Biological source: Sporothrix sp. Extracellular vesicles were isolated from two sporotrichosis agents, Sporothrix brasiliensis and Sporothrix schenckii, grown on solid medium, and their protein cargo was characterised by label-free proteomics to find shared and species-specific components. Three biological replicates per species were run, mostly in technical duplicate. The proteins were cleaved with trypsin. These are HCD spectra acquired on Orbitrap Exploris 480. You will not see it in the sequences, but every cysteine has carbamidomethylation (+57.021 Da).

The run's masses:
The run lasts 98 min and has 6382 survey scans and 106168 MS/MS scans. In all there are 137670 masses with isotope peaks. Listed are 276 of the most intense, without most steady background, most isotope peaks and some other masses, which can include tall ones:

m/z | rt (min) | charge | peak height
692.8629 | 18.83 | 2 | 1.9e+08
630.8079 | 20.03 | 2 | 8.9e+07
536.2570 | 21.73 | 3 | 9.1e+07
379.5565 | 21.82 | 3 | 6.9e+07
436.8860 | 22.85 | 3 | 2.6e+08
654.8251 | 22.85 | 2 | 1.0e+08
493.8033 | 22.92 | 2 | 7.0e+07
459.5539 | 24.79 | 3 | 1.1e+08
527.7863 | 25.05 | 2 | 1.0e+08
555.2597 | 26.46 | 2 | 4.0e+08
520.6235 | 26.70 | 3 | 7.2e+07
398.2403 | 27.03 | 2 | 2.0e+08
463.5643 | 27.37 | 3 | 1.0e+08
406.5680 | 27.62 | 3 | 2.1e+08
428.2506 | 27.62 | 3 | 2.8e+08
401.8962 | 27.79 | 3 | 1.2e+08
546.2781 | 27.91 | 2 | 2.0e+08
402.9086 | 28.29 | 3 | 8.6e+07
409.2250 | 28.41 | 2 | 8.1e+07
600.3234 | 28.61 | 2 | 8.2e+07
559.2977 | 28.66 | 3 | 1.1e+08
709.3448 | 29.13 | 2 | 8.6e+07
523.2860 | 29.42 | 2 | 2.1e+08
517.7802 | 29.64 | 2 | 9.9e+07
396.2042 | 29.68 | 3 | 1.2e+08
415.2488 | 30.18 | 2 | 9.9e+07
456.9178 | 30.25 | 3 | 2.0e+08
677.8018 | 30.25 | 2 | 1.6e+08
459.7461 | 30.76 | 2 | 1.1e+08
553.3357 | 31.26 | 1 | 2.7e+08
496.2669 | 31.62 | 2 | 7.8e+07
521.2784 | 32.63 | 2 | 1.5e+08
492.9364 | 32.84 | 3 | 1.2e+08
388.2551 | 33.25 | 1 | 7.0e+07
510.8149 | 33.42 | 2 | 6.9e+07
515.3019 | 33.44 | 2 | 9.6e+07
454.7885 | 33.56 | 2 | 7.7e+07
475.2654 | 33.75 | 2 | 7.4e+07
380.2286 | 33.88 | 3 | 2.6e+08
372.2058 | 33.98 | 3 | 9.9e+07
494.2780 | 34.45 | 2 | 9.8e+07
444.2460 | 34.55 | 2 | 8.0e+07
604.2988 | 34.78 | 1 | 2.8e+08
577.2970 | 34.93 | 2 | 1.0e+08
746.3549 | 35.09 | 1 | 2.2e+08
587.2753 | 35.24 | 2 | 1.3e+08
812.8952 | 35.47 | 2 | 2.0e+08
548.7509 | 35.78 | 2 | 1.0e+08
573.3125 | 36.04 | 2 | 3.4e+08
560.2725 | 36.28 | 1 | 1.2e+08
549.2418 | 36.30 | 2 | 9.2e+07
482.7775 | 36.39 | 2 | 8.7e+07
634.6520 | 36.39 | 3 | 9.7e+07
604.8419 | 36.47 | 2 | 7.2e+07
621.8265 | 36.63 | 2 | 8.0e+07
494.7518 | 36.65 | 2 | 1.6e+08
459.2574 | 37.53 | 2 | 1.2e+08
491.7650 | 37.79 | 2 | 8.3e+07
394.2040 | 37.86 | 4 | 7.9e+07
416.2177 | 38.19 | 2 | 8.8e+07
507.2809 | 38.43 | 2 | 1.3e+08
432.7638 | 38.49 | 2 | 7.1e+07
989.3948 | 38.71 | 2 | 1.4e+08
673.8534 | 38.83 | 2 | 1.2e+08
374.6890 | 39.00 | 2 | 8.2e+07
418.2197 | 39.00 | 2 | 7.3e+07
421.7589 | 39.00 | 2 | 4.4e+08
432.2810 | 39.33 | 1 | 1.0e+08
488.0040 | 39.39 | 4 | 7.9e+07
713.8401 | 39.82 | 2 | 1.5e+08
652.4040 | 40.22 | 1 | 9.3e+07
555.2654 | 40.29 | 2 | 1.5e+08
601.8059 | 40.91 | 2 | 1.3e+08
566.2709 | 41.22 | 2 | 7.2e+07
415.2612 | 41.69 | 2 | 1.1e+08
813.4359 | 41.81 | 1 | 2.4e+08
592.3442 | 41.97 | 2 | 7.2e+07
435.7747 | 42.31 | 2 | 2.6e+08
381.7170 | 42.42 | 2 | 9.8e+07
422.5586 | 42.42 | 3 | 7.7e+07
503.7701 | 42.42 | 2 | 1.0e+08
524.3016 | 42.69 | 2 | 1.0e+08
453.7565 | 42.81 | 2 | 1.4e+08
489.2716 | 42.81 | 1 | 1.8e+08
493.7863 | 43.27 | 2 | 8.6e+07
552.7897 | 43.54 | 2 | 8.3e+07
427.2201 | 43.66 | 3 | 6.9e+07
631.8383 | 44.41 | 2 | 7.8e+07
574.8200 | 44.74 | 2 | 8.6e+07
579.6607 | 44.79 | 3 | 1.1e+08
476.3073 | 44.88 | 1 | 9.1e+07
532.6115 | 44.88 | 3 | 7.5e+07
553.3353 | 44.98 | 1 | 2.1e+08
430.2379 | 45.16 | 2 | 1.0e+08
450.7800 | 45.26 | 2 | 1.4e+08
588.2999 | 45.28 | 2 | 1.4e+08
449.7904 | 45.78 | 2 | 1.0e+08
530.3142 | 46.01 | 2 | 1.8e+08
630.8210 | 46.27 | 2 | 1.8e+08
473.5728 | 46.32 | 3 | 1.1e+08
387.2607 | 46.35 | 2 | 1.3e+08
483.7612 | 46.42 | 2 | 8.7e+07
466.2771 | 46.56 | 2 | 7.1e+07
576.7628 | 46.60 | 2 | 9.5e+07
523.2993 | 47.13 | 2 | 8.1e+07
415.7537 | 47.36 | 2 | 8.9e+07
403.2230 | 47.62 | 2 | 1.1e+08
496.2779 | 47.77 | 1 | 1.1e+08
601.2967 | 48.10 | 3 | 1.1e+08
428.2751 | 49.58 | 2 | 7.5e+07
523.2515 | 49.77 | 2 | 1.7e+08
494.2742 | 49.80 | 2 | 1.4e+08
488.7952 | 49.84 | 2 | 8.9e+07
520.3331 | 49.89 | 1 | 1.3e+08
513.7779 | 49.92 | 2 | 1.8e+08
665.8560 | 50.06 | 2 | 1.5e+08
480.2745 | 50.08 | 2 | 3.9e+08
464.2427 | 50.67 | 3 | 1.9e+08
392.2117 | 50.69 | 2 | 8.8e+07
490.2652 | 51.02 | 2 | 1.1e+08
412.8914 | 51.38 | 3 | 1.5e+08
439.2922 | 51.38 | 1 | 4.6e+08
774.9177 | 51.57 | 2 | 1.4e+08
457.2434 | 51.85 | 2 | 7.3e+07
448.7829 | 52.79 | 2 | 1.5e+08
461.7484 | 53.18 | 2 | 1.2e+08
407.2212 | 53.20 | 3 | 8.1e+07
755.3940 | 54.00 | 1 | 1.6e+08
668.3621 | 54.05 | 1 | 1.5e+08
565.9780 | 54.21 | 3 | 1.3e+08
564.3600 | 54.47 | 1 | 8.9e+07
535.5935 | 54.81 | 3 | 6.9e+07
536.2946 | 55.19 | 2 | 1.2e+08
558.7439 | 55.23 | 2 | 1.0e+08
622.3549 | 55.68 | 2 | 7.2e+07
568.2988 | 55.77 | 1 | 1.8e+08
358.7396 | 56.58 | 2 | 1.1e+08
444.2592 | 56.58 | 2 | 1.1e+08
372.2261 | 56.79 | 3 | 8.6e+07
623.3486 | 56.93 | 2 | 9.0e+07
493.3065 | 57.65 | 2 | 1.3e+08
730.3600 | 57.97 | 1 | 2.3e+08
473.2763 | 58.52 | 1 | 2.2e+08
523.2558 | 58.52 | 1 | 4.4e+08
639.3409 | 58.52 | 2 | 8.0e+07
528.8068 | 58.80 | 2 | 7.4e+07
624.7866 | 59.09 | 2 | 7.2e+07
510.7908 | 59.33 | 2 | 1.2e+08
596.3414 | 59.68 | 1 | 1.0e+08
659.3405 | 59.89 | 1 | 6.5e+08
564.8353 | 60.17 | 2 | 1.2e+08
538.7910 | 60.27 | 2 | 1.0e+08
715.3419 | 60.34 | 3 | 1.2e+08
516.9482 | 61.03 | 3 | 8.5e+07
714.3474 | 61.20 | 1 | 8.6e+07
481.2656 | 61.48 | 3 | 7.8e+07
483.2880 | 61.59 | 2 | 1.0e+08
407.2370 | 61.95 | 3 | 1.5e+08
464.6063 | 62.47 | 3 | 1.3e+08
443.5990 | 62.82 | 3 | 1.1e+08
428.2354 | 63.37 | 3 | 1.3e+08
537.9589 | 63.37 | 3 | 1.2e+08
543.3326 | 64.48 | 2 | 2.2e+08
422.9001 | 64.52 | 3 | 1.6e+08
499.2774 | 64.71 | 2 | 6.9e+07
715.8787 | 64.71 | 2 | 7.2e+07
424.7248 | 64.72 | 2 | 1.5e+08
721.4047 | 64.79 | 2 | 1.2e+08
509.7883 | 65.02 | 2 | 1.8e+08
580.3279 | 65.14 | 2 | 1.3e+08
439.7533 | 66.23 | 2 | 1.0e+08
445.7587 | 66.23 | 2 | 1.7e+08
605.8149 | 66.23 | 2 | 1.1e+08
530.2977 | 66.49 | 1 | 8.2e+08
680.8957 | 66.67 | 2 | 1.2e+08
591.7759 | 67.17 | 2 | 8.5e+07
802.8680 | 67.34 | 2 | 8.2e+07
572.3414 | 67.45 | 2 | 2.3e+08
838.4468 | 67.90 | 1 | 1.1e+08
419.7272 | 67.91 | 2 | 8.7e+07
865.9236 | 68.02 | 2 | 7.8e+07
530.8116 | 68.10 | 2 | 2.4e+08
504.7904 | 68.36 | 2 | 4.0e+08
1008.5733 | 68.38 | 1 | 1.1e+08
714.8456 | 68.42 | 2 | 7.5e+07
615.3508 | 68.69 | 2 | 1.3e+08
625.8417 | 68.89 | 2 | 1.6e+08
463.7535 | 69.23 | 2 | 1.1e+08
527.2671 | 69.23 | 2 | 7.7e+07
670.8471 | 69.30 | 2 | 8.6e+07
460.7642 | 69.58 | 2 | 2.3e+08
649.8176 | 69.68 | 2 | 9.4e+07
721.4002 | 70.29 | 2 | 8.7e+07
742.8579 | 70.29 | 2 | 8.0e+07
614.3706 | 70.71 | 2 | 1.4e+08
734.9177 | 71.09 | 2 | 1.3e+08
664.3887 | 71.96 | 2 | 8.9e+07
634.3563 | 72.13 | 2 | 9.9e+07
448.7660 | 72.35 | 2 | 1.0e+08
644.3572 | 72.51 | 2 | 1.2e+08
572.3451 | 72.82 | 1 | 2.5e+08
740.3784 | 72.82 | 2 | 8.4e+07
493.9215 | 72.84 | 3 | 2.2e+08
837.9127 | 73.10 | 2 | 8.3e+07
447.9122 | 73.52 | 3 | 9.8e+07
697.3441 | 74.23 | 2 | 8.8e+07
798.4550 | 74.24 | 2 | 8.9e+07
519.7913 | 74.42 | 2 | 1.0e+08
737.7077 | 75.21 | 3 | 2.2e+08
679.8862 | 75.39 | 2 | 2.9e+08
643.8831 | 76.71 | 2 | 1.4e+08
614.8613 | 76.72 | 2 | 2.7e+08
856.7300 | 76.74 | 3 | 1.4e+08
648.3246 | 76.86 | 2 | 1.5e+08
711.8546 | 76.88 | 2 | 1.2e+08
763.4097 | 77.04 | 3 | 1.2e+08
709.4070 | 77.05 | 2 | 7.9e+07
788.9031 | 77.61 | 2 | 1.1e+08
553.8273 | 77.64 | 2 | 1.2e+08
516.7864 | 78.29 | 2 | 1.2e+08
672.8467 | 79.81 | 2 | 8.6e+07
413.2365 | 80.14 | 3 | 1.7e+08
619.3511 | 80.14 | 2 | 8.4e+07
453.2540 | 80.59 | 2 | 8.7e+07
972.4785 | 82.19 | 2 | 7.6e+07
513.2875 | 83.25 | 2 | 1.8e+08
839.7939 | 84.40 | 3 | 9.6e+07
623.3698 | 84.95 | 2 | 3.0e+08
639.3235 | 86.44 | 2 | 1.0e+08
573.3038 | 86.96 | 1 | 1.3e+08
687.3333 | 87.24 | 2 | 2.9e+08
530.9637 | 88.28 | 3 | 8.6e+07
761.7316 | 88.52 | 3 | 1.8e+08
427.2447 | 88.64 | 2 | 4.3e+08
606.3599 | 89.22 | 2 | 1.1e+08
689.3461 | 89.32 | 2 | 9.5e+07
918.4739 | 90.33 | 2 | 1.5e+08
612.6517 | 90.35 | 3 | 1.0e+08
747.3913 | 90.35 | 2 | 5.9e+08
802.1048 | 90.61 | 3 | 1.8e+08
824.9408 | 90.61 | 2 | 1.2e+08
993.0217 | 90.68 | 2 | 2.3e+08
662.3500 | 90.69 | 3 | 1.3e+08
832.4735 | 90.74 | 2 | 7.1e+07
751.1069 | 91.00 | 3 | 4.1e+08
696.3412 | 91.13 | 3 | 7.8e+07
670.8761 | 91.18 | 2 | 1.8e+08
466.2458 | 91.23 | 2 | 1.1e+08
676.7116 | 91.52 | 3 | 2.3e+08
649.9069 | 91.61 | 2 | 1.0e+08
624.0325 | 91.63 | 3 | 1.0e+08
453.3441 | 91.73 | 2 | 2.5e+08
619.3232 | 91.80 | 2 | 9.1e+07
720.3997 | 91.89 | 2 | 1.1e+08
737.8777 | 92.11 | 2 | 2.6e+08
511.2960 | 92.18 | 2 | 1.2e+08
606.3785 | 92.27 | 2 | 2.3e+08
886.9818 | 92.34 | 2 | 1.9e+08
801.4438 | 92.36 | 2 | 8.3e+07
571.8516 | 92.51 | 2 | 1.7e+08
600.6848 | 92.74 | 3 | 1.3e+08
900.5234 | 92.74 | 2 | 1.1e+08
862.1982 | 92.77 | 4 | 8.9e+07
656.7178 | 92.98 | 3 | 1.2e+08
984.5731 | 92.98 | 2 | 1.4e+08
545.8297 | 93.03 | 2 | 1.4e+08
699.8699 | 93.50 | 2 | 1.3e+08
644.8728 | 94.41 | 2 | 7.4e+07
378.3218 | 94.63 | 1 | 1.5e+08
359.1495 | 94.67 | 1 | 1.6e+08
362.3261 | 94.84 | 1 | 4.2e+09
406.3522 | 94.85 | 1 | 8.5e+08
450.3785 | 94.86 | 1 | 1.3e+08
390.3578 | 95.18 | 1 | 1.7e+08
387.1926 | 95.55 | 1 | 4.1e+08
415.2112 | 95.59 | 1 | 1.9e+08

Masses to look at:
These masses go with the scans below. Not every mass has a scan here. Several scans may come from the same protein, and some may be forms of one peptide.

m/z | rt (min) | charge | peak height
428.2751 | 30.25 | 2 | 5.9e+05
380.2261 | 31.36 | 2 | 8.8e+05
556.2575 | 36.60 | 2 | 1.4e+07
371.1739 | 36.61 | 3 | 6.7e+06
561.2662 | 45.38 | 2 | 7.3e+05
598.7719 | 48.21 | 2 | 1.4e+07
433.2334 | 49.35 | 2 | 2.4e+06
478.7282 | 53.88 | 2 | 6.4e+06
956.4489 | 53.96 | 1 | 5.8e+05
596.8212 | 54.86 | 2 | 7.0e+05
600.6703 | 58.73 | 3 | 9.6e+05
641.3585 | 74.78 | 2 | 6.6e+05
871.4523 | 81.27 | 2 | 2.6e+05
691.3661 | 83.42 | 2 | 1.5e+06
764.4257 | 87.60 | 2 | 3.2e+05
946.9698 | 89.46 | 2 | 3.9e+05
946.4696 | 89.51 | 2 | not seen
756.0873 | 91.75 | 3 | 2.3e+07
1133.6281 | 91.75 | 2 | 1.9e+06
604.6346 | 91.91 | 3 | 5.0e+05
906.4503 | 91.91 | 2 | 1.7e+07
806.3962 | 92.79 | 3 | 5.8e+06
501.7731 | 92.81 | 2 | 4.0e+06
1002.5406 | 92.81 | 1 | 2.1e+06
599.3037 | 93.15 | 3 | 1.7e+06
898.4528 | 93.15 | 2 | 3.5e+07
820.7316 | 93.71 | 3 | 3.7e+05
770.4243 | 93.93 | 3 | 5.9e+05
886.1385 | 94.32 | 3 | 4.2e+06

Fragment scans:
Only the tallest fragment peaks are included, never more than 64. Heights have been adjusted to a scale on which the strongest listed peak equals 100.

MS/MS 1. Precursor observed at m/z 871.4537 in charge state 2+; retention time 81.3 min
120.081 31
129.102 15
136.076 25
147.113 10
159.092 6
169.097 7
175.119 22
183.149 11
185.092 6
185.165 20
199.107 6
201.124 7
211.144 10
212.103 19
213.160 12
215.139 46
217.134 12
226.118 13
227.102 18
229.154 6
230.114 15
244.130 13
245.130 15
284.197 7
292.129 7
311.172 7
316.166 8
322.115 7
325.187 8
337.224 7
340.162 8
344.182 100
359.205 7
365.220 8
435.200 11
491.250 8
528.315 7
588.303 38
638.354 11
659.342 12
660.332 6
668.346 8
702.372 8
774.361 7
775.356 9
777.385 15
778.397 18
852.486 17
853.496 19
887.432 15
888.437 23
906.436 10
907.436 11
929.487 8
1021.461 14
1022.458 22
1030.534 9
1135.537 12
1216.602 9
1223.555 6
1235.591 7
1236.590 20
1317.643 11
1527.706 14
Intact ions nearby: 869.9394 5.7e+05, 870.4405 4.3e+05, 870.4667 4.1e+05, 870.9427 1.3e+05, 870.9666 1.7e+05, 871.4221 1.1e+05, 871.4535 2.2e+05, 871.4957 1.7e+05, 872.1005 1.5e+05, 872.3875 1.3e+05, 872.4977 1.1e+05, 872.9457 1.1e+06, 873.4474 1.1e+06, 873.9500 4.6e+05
Match: IPNVTWNDVGGLDNVK as its M+1 isotope (90%)
Protein: Peroxisomal ATPase PEX6 (PEX6, A0ABP0AP13, Sporothrix eucalyptigena)
Fragment ions: y1-18 = 129.102; y1 = 147.113; imm W = 159.092; a2 = 183.149; b2 = 211.144; y2-17 = 229.154; b3 = 325.187; y7 = 702.372; y11 = 1216.602; y12 = 1317.643

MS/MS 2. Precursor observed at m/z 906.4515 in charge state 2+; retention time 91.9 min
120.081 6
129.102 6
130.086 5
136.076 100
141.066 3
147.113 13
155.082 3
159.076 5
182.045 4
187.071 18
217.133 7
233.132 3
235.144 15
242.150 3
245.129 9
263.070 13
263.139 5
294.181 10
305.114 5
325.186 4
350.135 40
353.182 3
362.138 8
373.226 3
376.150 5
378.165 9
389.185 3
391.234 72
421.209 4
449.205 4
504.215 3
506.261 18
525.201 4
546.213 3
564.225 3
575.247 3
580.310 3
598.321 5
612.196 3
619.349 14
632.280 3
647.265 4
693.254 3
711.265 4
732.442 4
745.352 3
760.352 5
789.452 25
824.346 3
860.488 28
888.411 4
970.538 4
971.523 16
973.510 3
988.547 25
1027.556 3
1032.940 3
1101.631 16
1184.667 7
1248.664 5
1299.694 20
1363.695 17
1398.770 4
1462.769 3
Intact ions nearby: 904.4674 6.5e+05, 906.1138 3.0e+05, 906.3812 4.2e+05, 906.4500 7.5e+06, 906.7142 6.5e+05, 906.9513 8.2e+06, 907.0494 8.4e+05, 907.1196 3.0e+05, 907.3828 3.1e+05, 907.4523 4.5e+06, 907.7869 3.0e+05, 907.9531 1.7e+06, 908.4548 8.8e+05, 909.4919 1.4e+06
Match: GEYVDM[+15.9949]IQAGILDPFK (99%)
Protein: Chaperonin (HSP60, A0ABP0BD99, Sporothrix eucalyptigena)
Fragment ions: imm F = 120.081; y1-18 = 129.102; y1-17 = 130.086; imm Y = 136.076; y1 = 147.113; a2 = 159.076; b2 = 187.071; internal-PF-28 = 217.133; internal-YV-28 = 235.144; internal-IQ = 242.150; internal-PF = 245.129; internal-DM[+15.9949] = 263.070; internal-YV = 263.139; y2 = 294.181; b3 = 350.135; internal-VDM[+15.9949] = 362.138; y3-18 = 373.226; internal-YVD = 378.165; internal-M[+15.9949]IQ = 389.185; y3 = 391.234; a4 = 421.209; b4 = 449.205; internal-DM[+15.9949]IQ = 504.215; y4 = 506.261; internal-YVDM[+15.9949] = 525.201; b5 = 564.225; y5 = 619.349; b6-64 = 647.265; b6-18 = 693.254; b6 = 711.265; b7-64 = 760.352; y7 = 789.452; b7 = 824.346; y8 = 860.488; b8-64 = 888.411; y9-18 = 970.538; y9-17 = 971.523; y9 = 988.547; y10 = 1101.631; y11-64 = 1184.667; y11 = 1248.664; y12-64 = 1299.694; y12 = 1363.695; y13-64 = 1398.770; y13 = 1462.769

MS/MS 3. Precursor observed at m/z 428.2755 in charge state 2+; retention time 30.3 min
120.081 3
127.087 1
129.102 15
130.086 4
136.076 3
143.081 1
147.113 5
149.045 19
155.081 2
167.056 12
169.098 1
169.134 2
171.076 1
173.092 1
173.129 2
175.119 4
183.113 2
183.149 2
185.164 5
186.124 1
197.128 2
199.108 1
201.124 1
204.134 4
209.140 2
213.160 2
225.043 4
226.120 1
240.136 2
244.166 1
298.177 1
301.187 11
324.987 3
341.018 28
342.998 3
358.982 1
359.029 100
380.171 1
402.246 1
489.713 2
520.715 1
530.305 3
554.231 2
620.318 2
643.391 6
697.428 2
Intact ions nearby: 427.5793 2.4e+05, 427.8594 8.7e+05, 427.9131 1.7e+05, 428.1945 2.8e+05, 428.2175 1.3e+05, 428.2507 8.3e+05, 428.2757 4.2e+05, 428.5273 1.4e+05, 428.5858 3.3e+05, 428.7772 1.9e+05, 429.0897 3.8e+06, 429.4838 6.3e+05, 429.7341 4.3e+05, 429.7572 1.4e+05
Match: VIIQQVR (45%) / VILQQVR (45%)
The sequence fits with Ile and with Leu.
Protein: Peroxisomal ATPase PEX6 (PEX6, A0ABP0AP13, Sporothrix eucalyptigena)
Fragment ions (best match): y1 = 175.119; a2 = 185.164; b2 = 213.160; y3 = 402.246; y4 = 530.305; y5 = 643.391

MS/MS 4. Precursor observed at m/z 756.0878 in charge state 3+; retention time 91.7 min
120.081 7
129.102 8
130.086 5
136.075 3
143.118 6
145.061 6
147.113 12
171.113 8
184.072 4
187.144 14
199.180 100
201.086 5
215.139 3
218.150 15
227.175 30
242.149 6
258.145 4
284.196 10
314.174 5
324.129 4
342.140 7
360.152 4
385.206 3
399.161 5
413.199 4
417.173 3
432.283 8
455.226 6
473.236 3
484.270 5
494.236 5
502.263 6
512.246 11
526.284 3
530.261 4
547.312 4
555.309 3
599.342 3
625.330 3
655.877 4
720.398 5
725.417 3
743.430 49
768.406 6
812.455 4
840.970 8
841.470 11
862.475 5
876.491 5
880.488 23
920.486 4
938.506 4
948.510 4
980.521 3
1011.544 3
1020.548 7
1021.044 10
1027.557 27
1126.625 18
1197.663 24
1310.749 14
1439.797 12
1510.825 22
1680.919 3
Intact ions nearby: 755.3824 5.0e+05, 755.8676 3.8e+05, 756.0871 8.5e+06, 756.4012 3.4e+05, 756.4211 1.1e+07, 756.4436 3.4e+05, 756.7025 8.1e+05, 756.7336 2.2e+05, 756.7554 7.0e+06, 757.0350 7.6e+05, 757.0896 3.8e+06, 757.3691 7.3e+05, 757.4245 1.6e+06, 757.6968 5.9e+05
Match: LLGSGSAGIAELAVFHPVDTIAK (99%)
Protein: High copy suppressor of abf2 (YHM1, A0ABP0AWN5, Sporothrix eucalyptigena)
Fragment ions: imm F = 120.081; y1-18 = 129.102; y1-17 = 130.086; internal-LG-28 = 143.118; internal-GS = 145.061; y1 = 147.113; internal-LG = 171.113; internal-TI-28 = 187.144; a2 = 199.180; internal-AE = 201.086; internal-TI = 215.139; y2 = 218.150; b2 = 227.175; internal-AGI = 242.149; internal-LGS = 258.145; b3 = 284.196; internal-AELA = 385.206; y4 = 432.283; internal-PVDTI = 526.284; y5 = 547.312; b8-18 = 625.330; y12(2+) = 655.877; y13(2+) = 720.398; y7-18 = 725.417; y7 = 743.430; y15(2+) = 812.455; y16(2+) = 840.970; y16(2+) M+1 = 841.470; y8-18 = 862.475; y17(2+) = 876.491; y8 = 880.488; y19(2+) = 948.510; y21-18(2+) = 1011.544; y21(2+) = 1020.548; y21(2+) M+1 = 1021.044; y9 = 1027.557; y10 = 1126.625; y11 = 1197.663; y12 = 1310.749; y13 = 1439.797; y14 = 1510.825; y16 = 1680.919

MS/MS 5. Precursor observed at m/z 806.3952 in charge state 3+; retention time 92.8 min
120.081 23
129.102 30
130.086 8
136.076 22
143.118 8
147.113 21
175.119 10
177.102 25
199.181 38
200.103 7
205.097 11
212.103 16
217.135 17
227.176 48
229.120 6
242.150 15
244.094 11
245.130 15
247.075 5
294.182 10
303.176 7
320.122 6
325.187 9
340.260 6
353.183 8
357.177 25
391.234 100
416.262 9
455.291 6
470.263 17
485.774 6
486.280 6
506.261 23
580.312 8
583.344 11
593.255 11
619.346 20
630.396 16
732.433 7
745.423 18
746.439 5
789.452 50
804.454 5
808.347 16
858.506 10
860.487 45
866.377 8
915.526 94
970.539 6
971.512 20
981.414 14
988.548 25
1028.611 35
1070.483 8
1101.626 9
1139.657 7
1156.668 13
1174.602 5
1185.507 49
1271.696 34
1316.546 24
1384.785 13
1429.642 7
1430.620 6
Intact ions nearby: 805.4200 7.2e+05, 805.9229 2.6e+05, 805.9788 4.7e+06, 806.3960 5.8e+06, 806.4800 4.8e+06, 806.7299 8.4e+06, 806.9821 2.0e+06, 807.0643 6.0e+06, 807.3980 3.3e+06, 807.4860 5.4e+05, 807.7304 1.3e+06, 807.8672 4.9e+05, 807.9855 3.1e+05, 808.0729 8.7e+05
Against scan 2, the neutral mass is about 605.28 Da heavier. The peaks in common include scan 2's y2, y3, y4, y5, y7, y8, y9 and y10. Moved by the same mass: that scan's b6 to 1316.546 (b12 here), b7 to 1429.642 (b13 here).
Match: GFDSSKGEYVDMIQAGILDPFK (99%)
Protein: Chaperonin (HSP60, A0ABP0BD99, Sporothrix eucalyptigena)
Fragment ions: imm F = 120.081; y1-18 = 129.102; y1-17 = 130.086; imm Y = 136.076; y1 = 147.113; a2 = 177.102; internal-IL-28 = 199.181; internal-QA = 200.103; b2 = 205.097; internal-MI-28 = 217.135; internal-IL = 227.176; internal-LD = 229.120; internal-IQ = 242.150; internal-MI = 245.130; internal-DM = 247.075; y2 = 294.182; b3 = 320.122; y3 = 391.234; y9-18(2+) = 485.774; y9-18(2+) M+1 = 486.280; y4 = 506.261; b11(2+) = 593.255; y5 = 619.346; y6 = 732.433; y7 = 789.452; b8 = 808.347; y8 = 860.487; y9-18 = 970.539; y9-17 = 971.512; y9 = 988.548; b10 = 1070.483; y10 = 1101.626; b11 = 1185.507; b12 = 1316.546; b13 = 1429.642

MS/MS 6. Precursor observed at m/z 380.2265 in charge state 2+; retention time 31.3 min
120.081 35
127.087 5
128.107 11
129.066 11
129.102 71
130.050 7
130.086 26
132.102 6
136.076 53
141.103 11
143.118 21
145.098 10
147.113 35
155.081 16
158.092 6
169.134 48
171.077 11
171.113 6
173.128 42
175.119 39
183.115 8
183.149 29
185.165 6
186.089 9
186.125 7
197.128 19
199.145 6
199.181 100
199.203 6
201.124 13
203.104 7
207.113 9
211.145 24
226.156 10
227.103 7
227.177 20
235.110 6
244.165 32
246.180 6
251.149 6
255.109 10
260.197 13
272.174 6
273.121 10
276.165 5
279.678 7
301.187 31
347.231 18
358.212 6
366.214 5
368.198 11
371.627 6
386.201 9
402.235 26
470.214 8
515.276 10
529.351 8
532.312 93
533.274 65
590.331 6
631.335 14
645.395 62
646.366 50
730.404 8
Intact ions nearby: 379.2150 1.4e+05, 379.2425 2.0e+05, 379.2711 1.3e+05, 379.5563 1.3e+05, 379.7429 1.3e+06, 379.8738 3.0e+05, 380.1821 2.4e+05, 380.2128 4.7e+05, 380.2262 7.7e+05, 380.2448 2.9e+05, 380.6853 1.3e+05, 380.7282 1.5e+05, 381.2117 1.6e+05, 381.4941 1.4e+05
Match: LLMTGPK (99%)
Protein: High copy suppressor of abf2 (YHM1, A0ABP0AWN5, Sporothrix eucalyptigena)
Fragment ions: y1-18 = 129.102; y1-17 = 130.086; y1 = 147.113; a2 = 199.181; y2-18 = 226.156; b2 = 227.177; y2 = 244.165; y3 = 301.187; b3 = 358.212; y4 = 402.235; y5 = 533.274; y6 = 646.366

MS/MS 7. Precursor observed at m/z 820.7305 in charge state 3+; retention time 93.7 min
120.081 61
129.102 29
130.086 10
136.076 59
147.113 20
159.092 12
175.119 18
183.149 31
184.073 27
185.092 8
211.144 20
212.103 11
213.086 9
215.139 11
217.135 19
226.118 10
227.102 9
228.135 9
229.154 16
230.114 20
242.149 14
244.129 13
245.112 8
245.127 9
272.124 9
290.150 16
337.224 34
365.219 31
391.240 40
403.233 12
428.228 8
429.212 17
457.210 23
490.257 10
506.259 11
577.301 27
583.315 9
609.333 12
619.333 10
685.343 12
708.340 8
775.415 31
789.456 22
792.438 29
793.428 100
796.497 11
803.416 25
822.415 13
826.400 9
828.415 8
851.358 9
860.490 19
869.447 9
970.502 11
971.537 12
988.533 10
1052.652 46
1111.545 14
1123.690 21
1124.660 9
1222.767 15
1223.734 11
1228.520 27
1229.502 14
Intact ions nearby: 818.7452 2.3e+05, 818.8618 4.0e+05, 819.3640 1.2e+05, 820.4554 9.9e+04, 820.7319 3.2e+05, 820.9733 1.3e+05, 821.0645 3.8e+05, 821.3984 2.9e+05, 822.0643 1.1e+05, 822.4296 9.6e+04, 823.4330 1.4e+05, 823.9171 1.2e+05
Match: [+43.0058]-GFDSSKGEYVDMIQAGILDPFK (40%)
Protein: Chaperonin (HSP60, A0ABP0BD99, Sporothrix eucalyptigena), if the peptide is right
Fragment ions: imm F = 120.081; y1-18 = 129.102; y1-17 = 130.086; imm Y = 136.076; y1 = 147.113; internal-AGI = 242.149; y3 = 391.240; y4 = 506.259; y5 = 619.333; y7 = 789.456; b8 = 851.358; y8 = 860.490; y9-17 = 971.537; y9 = 988.533; b11 = 1228.520

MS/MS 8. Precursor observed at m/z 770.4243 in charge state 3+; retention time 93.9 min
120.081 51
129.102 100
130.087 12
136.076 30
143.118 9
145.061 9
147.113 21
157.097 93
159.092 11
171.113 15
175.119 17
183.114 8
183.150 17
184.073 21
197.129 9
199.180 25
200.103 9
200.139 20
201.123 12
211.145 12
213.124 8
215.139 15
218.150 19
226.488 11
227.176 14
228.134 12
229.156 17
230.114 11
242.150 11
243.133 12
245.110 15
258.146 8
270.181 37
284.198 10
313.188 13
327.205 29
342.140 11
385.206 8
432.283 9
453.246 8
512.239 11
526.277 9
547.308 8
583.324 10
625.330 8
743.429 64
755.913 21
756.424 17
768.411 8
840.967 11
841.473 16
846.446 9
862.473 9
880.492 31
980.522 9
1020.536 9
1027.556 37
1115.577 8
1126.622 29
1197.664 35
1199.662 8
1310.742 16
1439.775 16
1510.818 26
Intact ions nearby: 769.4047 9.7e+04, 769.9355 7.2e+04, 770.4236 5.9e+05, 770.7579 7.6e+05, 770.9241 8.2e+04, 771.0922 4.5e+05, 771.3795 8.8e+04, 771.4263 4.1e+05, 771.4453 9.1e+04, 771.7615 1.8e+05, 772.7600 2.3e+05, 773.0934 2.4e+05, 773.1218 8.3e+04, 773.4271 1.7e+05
Against scan 4, the neutral mass is about 43.01 Da heavier. Shared peaks include scan 4's y9, y10, y11, y12, y13, y14, y16(2+) and y21(2+). Shifted by that mass: scan 4's b2 to 270.181, b3 to 327.205.
Match: [+43.0058]-LLGSGSAGIAELAVFHPVDTIAK (90%)
Protein: High copy suppressor of abf2 (YHM1, A0ABP0AWN5, Sporothrix eucalyptigena)
Fragment ions: imm F = 120.081; a1 = 129.102; y1-17 = 130.087; internal-LG-28 = 143.118; internal-GS = 145.061; y1 = 147.113; b1 = 157.097; internal-LG = 171.113; internal-PV = 197.129; y2-18 = 200.139; y2-17 = 201.123; internal-TI = 215.139; y2 = 218.150; internal-AGI = 242.150; internal-EL = 243.133; internal-LGS = 258.146; b2 = 270.181; internal-LAV = 284.198; internal-AGIA = 313.188; b3 = 327.205; internal-AELA = 385.206; y4 = 432.283; b5-18 = 453.246; y5 = 547.308; y7 = 743.429; y14(2+) = 755.913; y16(2+) = 840.967; y16(2+) M+1 = 841.473; y8-18 = 862.473; y8 = 880.492; y21(2+) = 1020.536; y9 = 1027.556; y10 = 1126.622; y11 = 1197.664; y12 = 1310.742; y13 = 1439.775; y14 = 1510.818

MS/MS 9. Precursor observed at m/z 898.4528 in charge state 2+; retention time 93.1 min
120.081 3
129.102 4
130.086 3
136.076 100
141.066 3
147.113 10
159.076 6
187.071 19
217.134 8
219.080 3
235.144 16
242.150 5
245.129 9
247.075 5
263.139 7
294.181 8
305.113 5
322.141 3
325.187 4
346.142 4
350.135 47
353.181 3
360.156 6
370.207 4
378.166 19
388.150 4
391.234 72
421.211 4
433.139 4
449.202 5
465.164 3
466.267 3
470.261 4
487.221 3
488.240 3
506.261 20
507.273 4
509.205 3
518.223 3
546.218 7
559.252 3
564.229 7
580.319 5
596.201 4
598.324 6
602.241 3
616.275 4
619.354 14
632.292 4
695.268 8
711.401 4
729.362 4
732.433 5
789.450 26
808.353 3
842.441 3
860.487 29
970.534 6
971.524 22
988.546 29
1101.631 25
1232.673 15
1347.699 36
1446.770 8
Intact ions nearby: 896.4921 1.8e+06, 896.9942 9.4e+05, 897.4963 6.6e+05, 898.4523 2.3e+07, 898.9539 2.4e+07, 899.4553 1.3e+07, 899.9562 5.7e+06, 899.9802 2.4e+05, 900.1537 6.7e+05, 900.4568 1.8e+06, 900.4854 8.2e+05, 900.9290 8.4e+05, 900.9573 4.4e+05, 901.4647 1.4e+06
Relative to scan 2, the neutral mass is about 16.00 Da lighter. Shared peaks include scan 2's y1, y2, y3, y4, y7, y8, y9 and y10. Moved by the same mass: scan 2's b6 to 695.268, b7 to 808.353, y11 to 1232.673, y12 to 1347.699, y13 to 1446.770.
Match: GEYVDMIQAGILDPFK (99%)
Protein: Chaperonin (HSP60, A0ABP0BD99, Sporothrix eucalyptigena)
Fragment ions: imm F = 120.081; y1-18 = 129.102; y1-17 = 130.086; imm Y = 136.076; y1 = 147.113; a2 = 159.076; b2 = 187.071; internal-PF-28 = 217.134; internal-DM-28 = 219.080; internal-YV-28 = 235.144; internal-IQ = 242.150; internal-PF = 245.129; internal-DM = 247.075; internal-YV = 263.139; y2 = 294.181; a3 = 322.141; internal-VDM = 346.142; b3 = 350.135; internal-DMI = 360.156; internal-IQAG = 370.207; internal-YVD = 378.166; y3 = 391.234; a4 = 421.211; b4 = 449.202; y4 = 506.261; internal-YVDM = 509.205; b5-18 = 546.218; b5 = 564.229; b6 = 695.268; y6 = 732.433; y7 = 789.450; b7 = 808.353; y8 = 860.487; y9-18 = 970.534; y9-17 = 971.524; y9 = 988.546; y10 = 1101.631; y11 = 1232.673; y12 = 1347.699; y13 = 1446.770

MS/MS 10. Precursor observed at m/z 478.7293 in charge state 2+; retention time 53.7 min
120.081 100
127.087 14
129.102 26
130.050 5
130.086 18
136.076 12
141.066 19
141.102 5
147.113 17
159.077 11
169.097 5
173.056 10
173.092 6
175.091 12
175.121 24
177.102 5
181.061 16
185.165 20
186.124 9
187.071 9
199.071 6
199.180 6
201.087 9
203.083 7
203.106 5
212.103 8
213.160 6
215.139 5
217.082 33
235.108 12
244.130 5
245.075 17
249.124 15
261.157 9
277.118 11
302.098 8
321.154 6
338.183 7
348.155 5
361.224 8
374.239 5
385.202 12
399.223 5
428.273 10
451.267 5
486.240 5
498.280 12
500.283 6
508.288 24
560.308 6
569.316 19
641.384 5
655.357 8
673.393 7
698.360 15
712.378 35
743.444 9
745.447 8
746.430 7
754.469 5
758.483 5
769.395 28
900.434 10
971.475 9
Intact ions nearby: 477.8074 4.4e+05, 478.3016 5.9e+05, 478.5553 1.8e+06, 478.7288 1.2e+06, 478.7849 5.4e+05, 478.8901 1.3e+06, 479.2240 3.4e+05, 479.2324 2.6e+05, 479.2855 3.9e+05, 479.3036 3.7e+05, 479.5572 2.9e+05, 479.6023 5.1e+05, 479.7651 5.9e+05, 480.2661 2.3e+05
Match: DEGFGLYR (99%)
Protein: High copy suppressor of abf2 (YHM1, A0ABP0AWN5, Sporothrix eucalyptigena)
Fragment ions: imm F = 120.081; imm Y = 136.076; y1 = 175.121; a2 = 217.082; b2 = 245.075; b3 = 302.098; y2-17 = 321.154; y2 = 338.183; y3 = 451.267; y4 = 508.288; y5 = 655.357; y6 = 712.378

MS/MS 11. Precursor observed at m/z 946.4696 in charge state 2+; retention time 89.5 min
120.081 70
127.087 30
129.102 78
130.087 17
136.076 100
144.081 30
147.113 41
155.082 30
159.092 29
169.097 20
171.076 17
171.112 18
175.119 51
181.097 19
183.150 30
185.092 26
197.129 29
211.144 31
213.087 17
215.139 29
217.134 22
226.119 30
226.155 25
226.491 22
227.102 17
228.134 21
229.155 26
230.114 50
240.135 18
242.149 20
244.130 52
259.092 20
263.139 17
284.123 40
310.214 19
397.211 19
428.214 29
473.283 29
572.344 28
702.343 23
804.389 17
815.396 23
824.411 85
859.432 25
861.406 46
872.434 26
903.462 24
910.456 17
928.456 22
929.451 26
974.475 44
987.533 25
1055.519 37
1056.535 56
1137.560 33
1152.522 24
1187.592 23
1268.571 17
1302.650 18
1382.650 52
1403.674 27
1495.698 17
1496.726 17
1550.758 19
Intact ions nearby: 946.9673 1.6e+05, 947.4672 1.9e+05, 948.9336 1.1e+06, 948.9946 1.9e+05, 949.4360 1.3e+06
Match: GPELLNMYIGESEANVR (98%)
Protein: Peroxisomal ATPase PEX6 (PEX6, A0ABP0AP13, Sporothrix eucalyptigena)
Fragment ions: a2 = 127.087; imm Y = 136.076; b2 = 155.082; y1 = 175.119; b3 = 284.123; b4 = 397.211; y7 = 804.389; y8 = 861.406; y9 = 974.475; y10 = 1137.560; y11 = 1268.571; y12 = 1382.650; y13 = 1495.698

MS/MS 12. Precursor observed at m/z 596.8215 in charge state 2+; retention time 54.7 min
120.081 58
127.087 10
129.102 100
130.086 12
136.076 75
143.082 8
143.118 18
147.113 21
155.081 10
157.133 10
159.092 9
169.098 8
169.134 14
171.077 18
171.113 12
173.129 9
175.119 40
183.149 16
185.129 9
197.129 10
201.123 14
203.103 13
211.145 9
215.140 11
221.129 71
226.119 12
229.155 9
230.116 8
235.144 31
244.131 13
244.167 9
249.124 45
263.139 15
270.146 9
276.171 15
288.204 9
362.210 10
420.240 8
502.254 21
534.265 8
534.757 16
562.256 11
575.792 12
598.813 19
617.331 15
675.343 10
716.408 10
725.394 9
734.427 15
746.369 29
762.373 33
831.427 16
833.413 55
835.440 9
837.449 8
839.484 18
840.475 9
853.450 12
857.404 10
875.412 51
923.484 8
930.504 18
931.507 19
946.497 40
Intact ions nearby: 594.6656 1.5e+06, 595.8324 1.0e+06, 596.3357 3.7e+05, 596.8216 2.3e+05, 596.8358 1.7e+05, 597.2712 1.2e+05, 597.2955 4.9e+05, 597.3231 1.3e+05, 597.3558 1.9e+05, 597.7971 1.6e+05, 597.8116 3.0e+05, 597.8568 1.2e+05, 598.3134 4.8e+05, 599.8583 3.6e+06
Match: VYVDVNNLTR (99%)
Protein: Peroxisomal ATPase PEX6 (PEX6, A0ABP0AP13, Sporothrix eucalyptigena)
Fragment ions: imm Y = 136.076; y1 = 175.119; a2 = 235.144; b2 = 263.139; y2 = 276.171; b3 = 362.210; y5 = 617.331; y6 = 716.408; y7 = 831.427; y8 = 930.504; y8 M+1 = 931.507

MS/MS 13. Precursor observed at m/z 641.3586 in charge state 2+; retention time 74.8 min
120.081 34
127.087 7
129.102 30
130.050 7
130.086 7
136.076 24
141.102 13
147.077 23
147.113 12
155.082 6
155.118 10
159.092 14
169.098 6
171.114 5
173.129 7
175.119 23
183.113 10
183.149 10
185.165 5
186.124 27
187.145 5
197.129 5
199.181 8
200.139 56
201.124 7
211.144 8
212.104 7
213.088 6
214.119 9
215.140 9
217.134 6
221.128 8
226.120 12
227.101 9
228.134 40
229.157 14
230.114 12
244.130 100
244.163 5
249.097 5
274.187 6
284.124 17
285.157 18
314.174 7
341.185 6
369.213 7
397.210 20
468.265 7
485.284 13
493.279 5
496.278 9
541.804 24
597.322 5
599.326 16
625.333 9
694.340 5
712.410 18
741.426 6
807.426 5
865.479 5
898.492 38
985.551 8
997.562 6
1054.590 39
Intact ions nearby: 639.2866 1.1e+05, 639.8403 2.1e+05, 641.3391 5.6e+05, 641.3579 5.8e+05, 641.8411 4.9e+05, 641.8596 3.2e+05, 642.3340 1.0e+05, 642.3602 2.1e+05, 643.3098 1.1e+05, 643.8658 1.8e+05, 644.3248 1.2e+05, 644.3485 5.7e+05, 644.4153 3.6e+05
Match: NIGVWLNPNVR (99%)
Protein: Polysaccharide export protein (SEUCBS140593_009202, A0ABP0CSX4, Sporothrix eucalyptigena)
Fragment ions: imm W = 159.092; y1 = 175.119; a2 = 200.139; b2 = 228.134; y2 = 274.187; b3 = 285.157; y4 = 485.284; y5 = 599.326; y6 = 712.410; y7 = 898.492; y8 = 997.562; y9 = 1054.590

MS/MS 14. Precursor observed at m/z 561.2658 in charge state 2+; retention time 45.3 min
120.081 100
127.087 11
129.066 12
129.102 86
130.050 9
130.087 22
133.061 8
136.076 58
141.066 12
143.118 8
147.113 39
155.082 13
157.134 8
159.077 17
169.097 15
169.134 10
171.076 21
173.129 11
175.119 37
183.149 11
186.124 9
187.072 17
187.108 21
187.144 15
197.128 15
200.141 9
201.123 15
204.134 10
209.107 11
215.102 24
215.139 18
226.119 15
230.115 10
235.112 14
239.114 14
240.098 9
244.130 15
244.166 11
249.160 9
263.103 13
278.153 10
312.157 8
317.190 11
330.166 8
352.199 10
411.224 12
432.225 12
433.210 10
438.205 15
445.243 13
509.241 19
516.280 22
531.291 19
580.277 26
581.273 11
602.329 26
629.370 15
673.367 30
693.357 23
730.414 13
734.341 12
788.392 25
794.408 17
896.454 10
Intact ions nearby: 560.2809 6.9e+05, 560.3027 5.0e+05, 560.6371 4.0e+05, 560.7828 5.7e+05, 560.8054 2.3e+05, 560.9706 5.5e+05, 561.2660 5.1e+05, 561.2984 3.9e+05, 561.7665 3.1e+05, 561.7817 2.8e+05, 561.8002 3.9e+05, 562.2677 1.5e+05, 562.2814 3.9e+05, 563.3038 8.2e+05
Match: ADFDAAVDAAR (99%)
Protein: Peroxisomal ATPase PEX6 (PEX6, A0ABP0AP13, Sporothrix eucalyptigena)
Fragment ions: imm F = 120.081; a2 = 159.077; y1 = 175.119; b2 = 187.072; y3 = 317.190; y4 = 432.225; y5 = 531.291; y6 = 602.329; y7 = 673.367; y8 = 788.392

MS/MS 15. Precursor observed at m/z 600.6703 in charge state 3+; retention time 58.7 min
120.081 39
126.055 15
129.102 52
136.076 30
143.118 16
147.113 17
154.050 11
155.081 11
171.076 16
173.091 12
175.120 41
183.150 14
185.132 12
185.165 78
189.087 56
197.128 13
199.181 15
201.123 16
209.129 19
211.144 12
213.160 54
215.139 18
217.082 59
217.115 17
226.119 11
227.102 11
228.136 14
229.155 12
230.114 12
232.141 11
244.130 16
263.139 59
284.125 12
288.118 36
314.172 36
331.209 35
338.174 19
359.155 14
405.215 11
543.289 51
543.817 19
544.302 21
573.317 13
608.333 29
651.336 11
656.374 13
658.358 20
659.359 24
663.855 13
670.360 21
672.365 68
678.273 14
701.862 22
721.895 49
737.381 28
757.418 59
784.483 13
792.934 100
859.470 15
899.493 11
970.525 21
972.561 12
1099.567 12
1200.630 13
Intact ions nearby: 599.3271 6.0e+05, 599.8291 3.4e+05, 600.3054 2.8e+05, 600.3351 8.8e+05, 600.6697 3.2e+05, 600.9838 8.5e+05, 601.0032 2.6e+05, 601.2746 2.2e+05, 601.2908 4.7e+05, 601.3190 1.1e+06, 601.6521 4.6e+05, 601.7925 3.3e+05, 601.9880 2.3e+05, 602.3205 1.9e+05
Match: VLIATTTEADKIPDGVR as its M+1 isotope (99%)
Protein: Peroxisomal ATPase PEX6 (PEX6, A0ABP0AP13, Sporothrix eucalyptigena)
Fragment ions: y1 = 175.120; a2 = 185.165; b2 = 213.160; y5-18(2+) = 263.139; y3 = 331.209; y5 = 543.289; y12(2+) = 651.336; y6 = 656.374; y13(2+) = 701.862; y14(2+) = 737.381; y8 = 899.493; y9 = 970.525; y10 = 1099.567; y11 = 1200.630

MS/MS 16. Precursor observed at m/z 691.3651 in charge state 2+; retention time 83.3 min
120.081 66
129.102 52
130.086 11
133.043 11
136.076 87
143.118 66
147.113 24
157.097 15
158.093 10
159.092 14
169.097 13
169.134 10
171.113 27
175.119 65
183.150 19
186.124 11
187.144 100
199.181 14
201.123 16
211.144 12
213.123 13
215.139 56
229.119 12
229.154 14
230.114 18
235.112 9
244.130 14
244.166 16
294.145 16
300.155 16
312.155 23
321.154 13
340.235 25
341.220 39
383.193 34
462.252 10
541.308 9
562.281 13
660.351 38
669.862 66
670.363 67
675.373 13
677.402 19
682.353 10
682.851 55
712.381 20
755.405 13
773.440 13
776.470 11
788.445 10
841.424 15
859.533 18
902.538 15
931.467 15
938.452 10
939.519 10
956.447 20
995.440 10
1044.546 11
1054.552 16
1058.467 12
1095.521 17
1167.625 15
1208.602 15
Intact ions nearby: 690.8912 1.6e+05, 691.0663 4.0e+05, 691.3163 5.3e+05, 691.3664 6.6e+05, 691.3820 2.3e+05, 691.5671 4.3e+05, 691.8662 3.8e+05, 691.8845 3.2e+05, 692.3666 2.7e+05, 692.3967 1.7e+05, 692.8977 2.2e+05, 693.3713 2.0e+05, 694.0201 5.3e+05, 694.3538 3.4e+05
Relative to scan 10, this peptide measures about 425.27 Da heavier. Shared peaks include scan 10's y1 and y6. Shifted by that mass: that scan's b2 to 670.363 (b5 here).
Match: [+43.0058]-IIRDEGFGLYR (80%)
Protein: High copy suppressor of abf2 (YHM1, A0ABP0AWN5, Sporothrix eucalyptigena), if the peptide is right
Fragment ions: imm F = 120.081; a1 = 129.102; imm Y = 136.076; b1 = 157.097; y1-17 = 158.093; y1 = 175.119; y2-17 = 321.154; b4 = 541.308; b5 = 670.363; precursor-18(2+) = 682.353; precursor-17(2+) = 682.851; y6 = 712.381; y7 = 841.424; b8 = 931.467; y8-18 = 938.452; y8 = 956.447; b9 = 1044.546; y9-17 = 1095.521; y10-17 = 1208.602

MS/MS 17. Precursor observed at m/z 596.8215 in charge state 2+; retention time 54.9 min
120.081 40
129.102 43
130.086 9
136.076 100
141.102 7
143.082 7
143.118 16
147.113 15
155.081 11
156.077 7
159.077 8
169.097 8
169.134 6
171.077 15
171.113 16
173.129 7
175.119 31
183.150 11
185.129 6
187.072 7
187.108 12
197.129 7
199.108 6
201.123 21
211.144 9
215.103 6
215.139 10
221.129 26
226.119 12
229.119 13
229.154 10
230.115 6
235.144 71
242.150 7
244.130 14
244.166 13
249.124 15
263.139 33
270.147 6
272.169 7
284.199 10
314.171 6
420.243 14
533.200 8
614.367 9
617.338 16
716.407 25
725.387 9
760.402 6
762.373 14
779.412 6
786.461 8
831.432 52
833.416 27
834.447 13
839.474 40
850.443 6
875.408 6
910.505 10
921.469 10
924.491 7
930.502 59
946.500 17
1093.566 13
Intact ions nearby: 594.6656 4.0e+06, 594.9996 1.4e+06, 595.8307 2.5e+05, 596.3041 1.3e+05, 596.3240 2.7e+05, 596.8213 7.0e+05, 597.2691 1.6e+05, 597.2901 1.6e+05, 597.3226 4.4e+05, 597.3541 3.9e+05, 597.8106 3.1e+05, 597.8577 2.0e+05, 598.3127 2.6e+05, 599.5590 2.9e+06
Same precursor as scan 12 and at about the same time. Recurring here: that scan's b2, y1, y5, y6, y7 and y8.
Match: VYVDVNNLTR (99%)
Protein: Peroxisomal ATPase PEX6 (PEX6, A0ABP0AP13, Sporothrix eucalyptigena)
Fragment ions: imm Y = 136.076; y1 = 175.119; a2 = 235.144; b2 = 263.139; internal-VDV = 314.171; y5 = 617.338; y6 = 716.407; y7 = 831.432; y8 = 930.502; y9 = 1093.566

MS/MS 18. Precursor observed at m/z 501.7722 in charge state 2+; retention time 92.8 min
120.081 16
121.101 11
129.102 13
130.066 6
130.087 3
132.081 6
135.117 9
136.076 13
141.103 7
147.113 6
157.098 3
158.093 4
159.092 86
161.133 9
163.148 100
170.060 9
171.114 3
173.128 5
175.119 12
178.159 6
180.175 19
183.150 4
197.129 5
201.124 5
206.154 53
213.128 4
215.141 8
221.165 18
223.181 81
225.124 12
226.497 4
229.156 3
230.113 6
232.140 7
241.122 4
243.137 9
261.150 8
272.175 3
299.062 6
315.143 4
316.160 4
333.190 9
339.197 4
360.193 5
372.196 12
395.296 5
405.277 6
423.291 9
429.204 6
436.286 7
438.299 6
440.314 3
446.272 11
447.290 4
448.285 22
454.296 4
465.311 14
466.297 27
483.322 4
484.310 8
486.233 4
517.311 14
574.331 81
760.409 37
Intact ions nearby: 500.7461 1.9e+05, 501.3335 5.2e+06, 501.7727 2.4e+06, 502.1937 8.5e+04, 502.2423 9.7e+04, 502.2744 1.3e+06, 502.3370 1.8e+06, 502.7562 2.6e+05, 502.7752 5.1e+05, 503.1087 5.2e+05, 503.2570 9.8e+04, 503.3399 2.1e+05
Match: [+42.0106]-SIWGALTGR (99%)
Protein: Mitochondrial import inner membrane translocase subunit tim23 (TIM23, A0ABP0D4P9, Sporothrix eucalyptigena)
Fragment ions: y1-17 = 158.093; imm W = 159.092; y1 = 175.119; a2 = 215.141; b2-18 = 225.124; y2 = 232.140; b2 = 243.137; internal-WGA = 315.143; y3-17 = 316.160; y3 = 333.190; y7-17(2+) = 372.196; y4 = 446.272; b4 = 486.233; y5 = 517.311; y6 = 574.331; y7 = 760.409

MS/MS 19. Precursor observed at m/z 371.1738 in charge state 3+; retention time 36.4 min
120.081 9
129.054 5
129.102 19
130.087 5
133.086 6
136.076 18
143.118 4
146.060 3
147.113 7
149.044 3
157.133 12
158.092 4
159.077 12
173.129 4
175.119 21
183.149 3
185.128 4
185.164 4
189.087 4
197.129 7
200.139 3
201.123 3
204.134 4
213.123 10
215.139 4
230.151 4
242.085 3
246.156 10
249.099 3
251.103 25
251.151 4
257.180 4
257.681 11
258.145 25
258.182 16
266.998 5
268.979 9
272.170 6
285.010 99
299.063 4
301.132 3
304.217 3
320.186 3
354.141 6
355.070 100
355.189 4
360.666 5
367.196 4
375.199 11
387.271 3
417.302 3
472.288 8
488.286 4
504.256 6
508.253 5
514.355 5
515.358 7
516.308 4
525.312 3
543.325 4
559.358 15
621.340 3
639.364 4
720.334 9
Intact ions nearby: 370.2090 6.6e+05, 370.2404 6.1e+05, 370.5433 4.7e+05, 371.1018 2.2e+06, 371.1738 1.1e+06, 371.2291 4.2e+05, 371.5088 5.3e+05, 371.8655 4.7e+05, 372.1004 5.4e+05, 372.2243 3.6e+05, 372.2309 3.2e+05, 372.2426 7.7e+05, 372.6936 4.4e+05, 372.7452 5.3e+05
Match: DYLSEHYGK (90%)
Protein: High copy suppressor of abf2 (YHM1, A0ABP0AWN5, Sporothrix eucalyptigena)
Fragment ions: y1-18 = 129.102; y1-17 = 130.087; imm Y = 136.076; y1 = 147.113; y2 = 204.134; a2 = 251.103; y6(2+) = 360.666; y3 = 367.196; y4 = 504.256; y6 = 720.334

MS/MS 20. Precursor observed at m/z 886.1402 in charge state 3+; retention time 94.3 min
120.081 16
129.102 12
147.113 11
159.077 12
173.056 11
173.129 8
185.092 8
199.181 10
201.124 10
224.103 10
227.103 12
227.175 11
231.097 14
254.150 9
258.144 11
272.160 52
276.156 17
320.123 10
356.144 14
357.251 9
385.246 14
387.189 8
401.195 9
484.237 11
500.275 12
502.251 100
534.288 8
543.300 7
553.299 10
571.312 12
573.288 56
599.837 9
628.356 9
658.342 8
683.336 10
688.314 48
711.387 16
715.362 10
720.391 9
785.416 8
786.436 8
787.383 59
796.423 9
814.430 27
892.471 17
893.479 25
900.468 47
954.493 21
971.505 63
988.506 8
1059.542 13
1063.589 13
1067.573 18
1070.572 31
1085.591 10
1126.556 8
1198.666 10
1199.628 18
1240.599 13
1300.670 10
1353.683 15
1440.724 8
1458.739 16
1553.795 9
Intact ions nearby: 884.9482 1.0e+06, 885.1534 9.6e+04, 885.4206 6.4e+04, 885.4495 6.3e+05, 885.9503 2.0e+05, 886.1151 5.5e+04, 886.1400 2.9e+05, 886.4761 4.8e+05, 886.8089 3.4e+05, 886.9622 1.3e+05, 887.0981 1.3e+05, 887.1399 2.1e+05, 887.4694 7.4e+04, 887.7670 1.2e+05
Match: TGLIDASGVASLLGTTEVAIVDAPEEK (99%)
Protein: Chaperonin (HSP60, A0ABP0BD99, Sporothrix eucalyptigena)
Fragment ions: y1-18 = 129.102; y1 = 147.113; b2 = 159.077; internal-SL-28 = 173.129; internal-LI-28 = 199.181; internal-SL = 201.124; internal-PE = 227.103; internal-LI = 227.175; internal-TE = 231.097; b3-18 = 254.150; y2-18 = 258.144; b3 = 272.160; y2 = 276.156; internal-PEE = 356.144; a4 = 357.251; b4 = 385.246; y3-18 = 387.189; y4-18 = 484.237; b5 = 500.275; y4 = 502.251; b6-18 = 553.299; b6 = 571.312; y5 = 573.288; b7 = 658.342; y6 = 688.314; b8 = 715.362; a9 = 786.436; y7 = 787.383; b9-18 = 796.423; b9 = 814.430; y8 = 900.468; b11-18 = 954.493; y9 = 971.505; b12-18 = 1067.573; y10 = 1070.572; b12 = 1085.591; b13 = 1198.666; y11 = 1199.628; y12 = 1300.670; y14-18 = 1440.724; y14 = 1458.739; y15-18 = 1553.795

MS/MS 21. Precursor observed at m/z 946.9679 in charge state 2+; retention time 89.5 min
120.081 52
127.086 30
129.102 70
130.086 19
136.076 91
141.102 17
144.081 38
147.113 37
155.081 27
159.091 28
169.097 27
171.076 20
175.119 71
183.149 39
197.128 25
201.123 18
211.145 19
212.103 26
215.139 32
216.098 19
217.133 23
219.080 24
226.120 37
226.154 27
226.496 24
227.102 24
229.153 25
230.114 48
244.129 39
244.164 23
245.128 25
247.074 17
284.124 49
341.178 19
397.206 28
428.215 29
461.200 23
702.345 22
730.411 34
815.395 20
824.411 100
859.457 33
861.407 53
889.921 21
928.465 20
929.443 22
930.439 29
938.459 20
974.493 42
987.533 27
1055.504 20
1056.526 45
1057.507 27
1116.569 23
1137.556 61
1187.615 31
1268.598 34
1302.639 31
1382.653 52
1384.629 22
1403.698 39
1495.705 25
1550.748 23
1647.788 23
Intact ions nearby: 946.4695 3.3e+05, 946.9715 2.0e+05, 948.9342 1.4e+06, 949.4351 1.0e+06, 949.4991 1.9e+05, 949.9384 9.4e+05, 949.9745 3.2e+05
Match: GPELLNMYIGESEANVR as its M+1 isotope (99%)
Protein: Peroxisomal ATPase PEX6 (PEX6, A0ABP0AP13, Sporothrix eucalyptigena)
Fragment ions: a2 = 127.086; imm Y = 136.076; b2 = 155.081; y1 = 175.119; b3 = 284.124; b4 = 397.206; y8 = 861.407; y9 = 974.493; y10 = 1137.556; y11 = 1268.598; y12 = 1382.653

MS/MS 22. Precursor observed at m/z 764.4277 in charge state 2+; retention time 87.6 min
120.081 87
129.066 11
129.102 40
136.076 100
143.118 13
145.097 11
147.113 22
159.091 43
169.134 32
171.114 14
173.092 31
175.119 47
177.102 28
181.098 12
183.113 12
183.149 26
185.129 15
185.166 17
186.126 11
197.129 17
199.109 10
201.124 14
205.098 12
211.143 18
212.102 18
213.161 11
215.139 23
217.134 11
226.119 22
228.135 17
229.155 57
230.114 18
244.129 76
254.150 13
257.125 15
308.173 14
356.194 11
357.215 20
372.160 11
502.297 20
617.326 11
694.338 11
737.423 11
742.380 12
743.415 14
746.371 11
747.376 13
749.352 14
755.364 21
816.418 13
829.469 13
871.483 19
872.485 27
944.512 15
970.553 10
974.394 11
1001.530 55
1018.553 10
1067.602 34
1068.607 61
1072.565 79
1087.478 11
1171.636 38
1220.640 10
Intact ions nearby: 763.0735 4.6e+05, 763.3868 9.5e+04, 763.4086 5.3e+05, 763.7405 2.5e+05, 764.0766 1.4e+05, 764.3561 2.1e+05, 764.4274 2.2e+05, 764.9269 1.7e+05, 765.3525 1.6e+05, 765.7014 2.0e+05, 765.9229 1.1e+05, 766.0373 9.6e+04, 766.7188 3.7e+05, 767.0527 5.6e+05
Match: TAALVAGDLVDVVER (99%)
Protein: Peroxisomal ATPase PEX6 (PEX6, A0ABP0AP13, Sporothrix eucalyptigena)
Fragment ions: a2 = 145.097; b2 = 173.092; y1 = 175.119; b3-18 = 226.119; internal-VAG = 228.135; b3 = 244.129; b4 = 357.215; y4 = 502.297; y5 = 617.326; y7 = 829.469; y8 = 944.512; y9 = 1001.530; y10 = 1072.565; y11 = 1171.636

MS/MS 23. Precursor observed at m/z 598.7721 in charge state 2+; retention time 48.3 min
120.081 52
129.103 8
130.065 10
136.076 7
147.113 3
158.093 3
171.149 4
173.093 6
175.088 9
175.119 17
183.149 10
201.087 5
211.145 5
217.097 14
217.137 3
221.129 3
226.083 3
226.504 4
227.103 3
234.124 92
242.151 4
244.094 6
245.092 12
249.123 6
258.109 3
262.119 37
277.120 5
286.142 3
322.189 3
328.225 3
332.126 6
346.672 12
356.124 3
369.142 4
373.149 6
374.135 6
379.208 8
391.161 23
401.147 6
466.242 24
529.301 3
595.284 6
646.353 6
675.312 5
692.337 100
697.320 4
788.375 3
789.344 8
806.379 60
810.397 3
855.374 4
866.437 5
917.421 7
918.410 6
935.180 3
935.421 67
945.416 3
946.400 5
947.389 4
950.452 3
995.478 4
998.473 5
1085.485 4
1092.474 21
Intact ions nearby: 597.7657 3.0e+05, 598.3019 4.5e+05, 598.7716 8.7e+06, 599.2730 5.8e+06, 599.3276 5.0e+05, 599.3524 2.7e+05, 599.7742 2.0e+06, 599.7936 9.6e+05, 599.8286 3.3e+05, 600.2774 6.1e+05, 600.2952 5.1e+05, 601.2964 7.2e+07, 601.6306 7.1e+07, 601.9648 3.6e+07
Match: NFENPESGFR (99%)
Protein: High copy suppressor of abf2 (YHM1, A0ABP0AWN5, Sporothrix eucalyptigena)
Fragment ions: imm F = 120.081; y1-17 = 158.093; y1 = 175.119; internal-EN-18 = 226.083; internal-PE = 227.103; a2 = 234.124; internal-EN = 244.094; b2-17 = 245.092; internal-FE-28 = 249.123; b2 = 262.119; internal-FE = 277.120; y2 = 322.189; y6(2+) = 346.672; b3-18 = 373.149; b3-17 = 374.135; y3 = 379.208; b3 = 391.161; y4 = 466.242; y5 = 595.284; y6-17 = 675.312; y6 = 692.337; y7-18 = 788.375; y7 = 806.379; y8 = 935.421

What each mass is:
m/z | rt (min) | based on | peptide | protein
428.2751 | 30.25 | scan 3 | VIIQQVR (I or L uncertain) | PEX6
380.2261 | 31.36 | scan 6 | LLMTGPK | YHM1
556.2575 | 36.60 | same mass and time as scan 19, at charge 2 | DYLSEHYGK | YHM1
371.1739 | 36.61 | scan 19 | DYLSEHYGK | YHM1
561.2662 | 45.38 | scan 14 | ADFDAAVDAAR | PEX6
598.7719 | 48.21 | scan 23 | NFENPESGFR | YHM1
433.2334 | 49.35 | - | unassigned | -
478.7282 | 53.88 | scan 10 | DEGFGLYR | YHM1
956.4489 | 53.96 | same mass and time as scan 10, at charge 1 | DEGFGLYR | YHM1
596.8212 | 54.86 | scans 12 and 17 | VYVDVNNLTR | PEX6
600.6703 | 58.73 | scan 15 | VLIATTTEADKIPDGVR as its M+1 isotope | PEX6
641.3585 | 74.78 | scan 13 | NIGVWLNPNVR | Polysaccharide export protein (A0ABP0CSX4)
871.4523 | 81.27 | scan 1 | IPNVTWNDVGGLDNVK as its M+1 isotope | PEX6
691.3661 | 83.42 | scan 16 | [+43.0058]-IIRDEGFGLYR (uncertain) | YHM1, if the peptide is right
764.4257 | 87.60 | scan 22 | TAALVAGDLVDVVER | PEX6
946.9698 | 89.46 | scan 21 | GPELLNMYIGESEANVR as its M+1 isotope | PEX6
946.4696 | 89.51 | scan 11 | GPELLNMYIGESEANVR | PEX6
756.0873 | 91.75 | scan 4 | LLGSGSAGIAELAVFHPVDTIAK | YHM1
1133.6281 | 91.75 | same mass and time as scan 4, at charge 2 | LLGSGSAGIAELAVFHPVDTIAK | YHM1
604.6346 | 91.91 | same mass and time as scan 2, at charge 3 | GEYVDM[+15.9949]IQAGILDPFK | HSP60
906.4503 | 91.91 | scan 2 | GEYVDM[+15.9949]IQAGILDPFK | HSP60
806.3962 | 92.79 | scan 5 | GFDSSKGEYVDMIQAGILDPFK | HSP60
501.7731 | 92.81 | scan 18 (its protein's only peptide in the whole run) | [+42.0106]-SIWGALTGR | TIM23 (rests on one peptide)
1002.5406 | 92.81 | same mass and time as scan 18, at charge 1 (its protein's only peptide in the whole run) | [+42.0106]-SIWGALTGR | TIM23 (rests on one peptide)
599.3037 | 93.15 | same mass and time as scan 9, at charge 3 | GEYVDMIQAGILDPFK | HSP60
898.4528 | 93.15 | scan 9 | GEYVDMIQAGILDPFK | HSP60
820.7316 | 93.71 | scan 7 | [+43.0058]-GFDSSKGEYVDMIQAGILDPFK (only a guess) | HSP60, if the peptide is right
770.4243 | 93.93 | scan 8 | [+43.0058]-LLGSGSAGIAELAVFHPVDTIAK | YHM1
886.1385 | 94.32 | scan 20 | TGLIDASGVASLLGTTEVAIVDAPEEK | HSP60

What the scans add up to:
- Scans 1, 3, 11, 12, 14, 15, 17, 21 and 22: 7 peptides of Peroxisomal ATPase PEX6 (PEX6, A0ABP0AP13, Sporothrix eucalyptigena). These scans cover residues 469-478, 621-627, 954-970, 1015-1029, 1090-1100, 1112-1127 and 1184-1200 of its 1540 residues.
- Scans 2, 5, 9 and 20: 3 peptides of Chaperonin (HSP60, A0ABP0BD99, Sporothrix eucalyptigena). These scans cover residues 515-536 and 540-566 of its 591 residues. Scan 7 may belong here too.
- Scans 4, 6, 8, 10, 19 and 23: 5 peptides of High copy suppressor of abf2 (YHM1, A0ABP0AWN5, Sporothrix eucalyptigena). These scans cover residues 17-39, 101-109, 167-174, 244-253 and 275-281 of its 302 residues. Scan 16 may belong here too.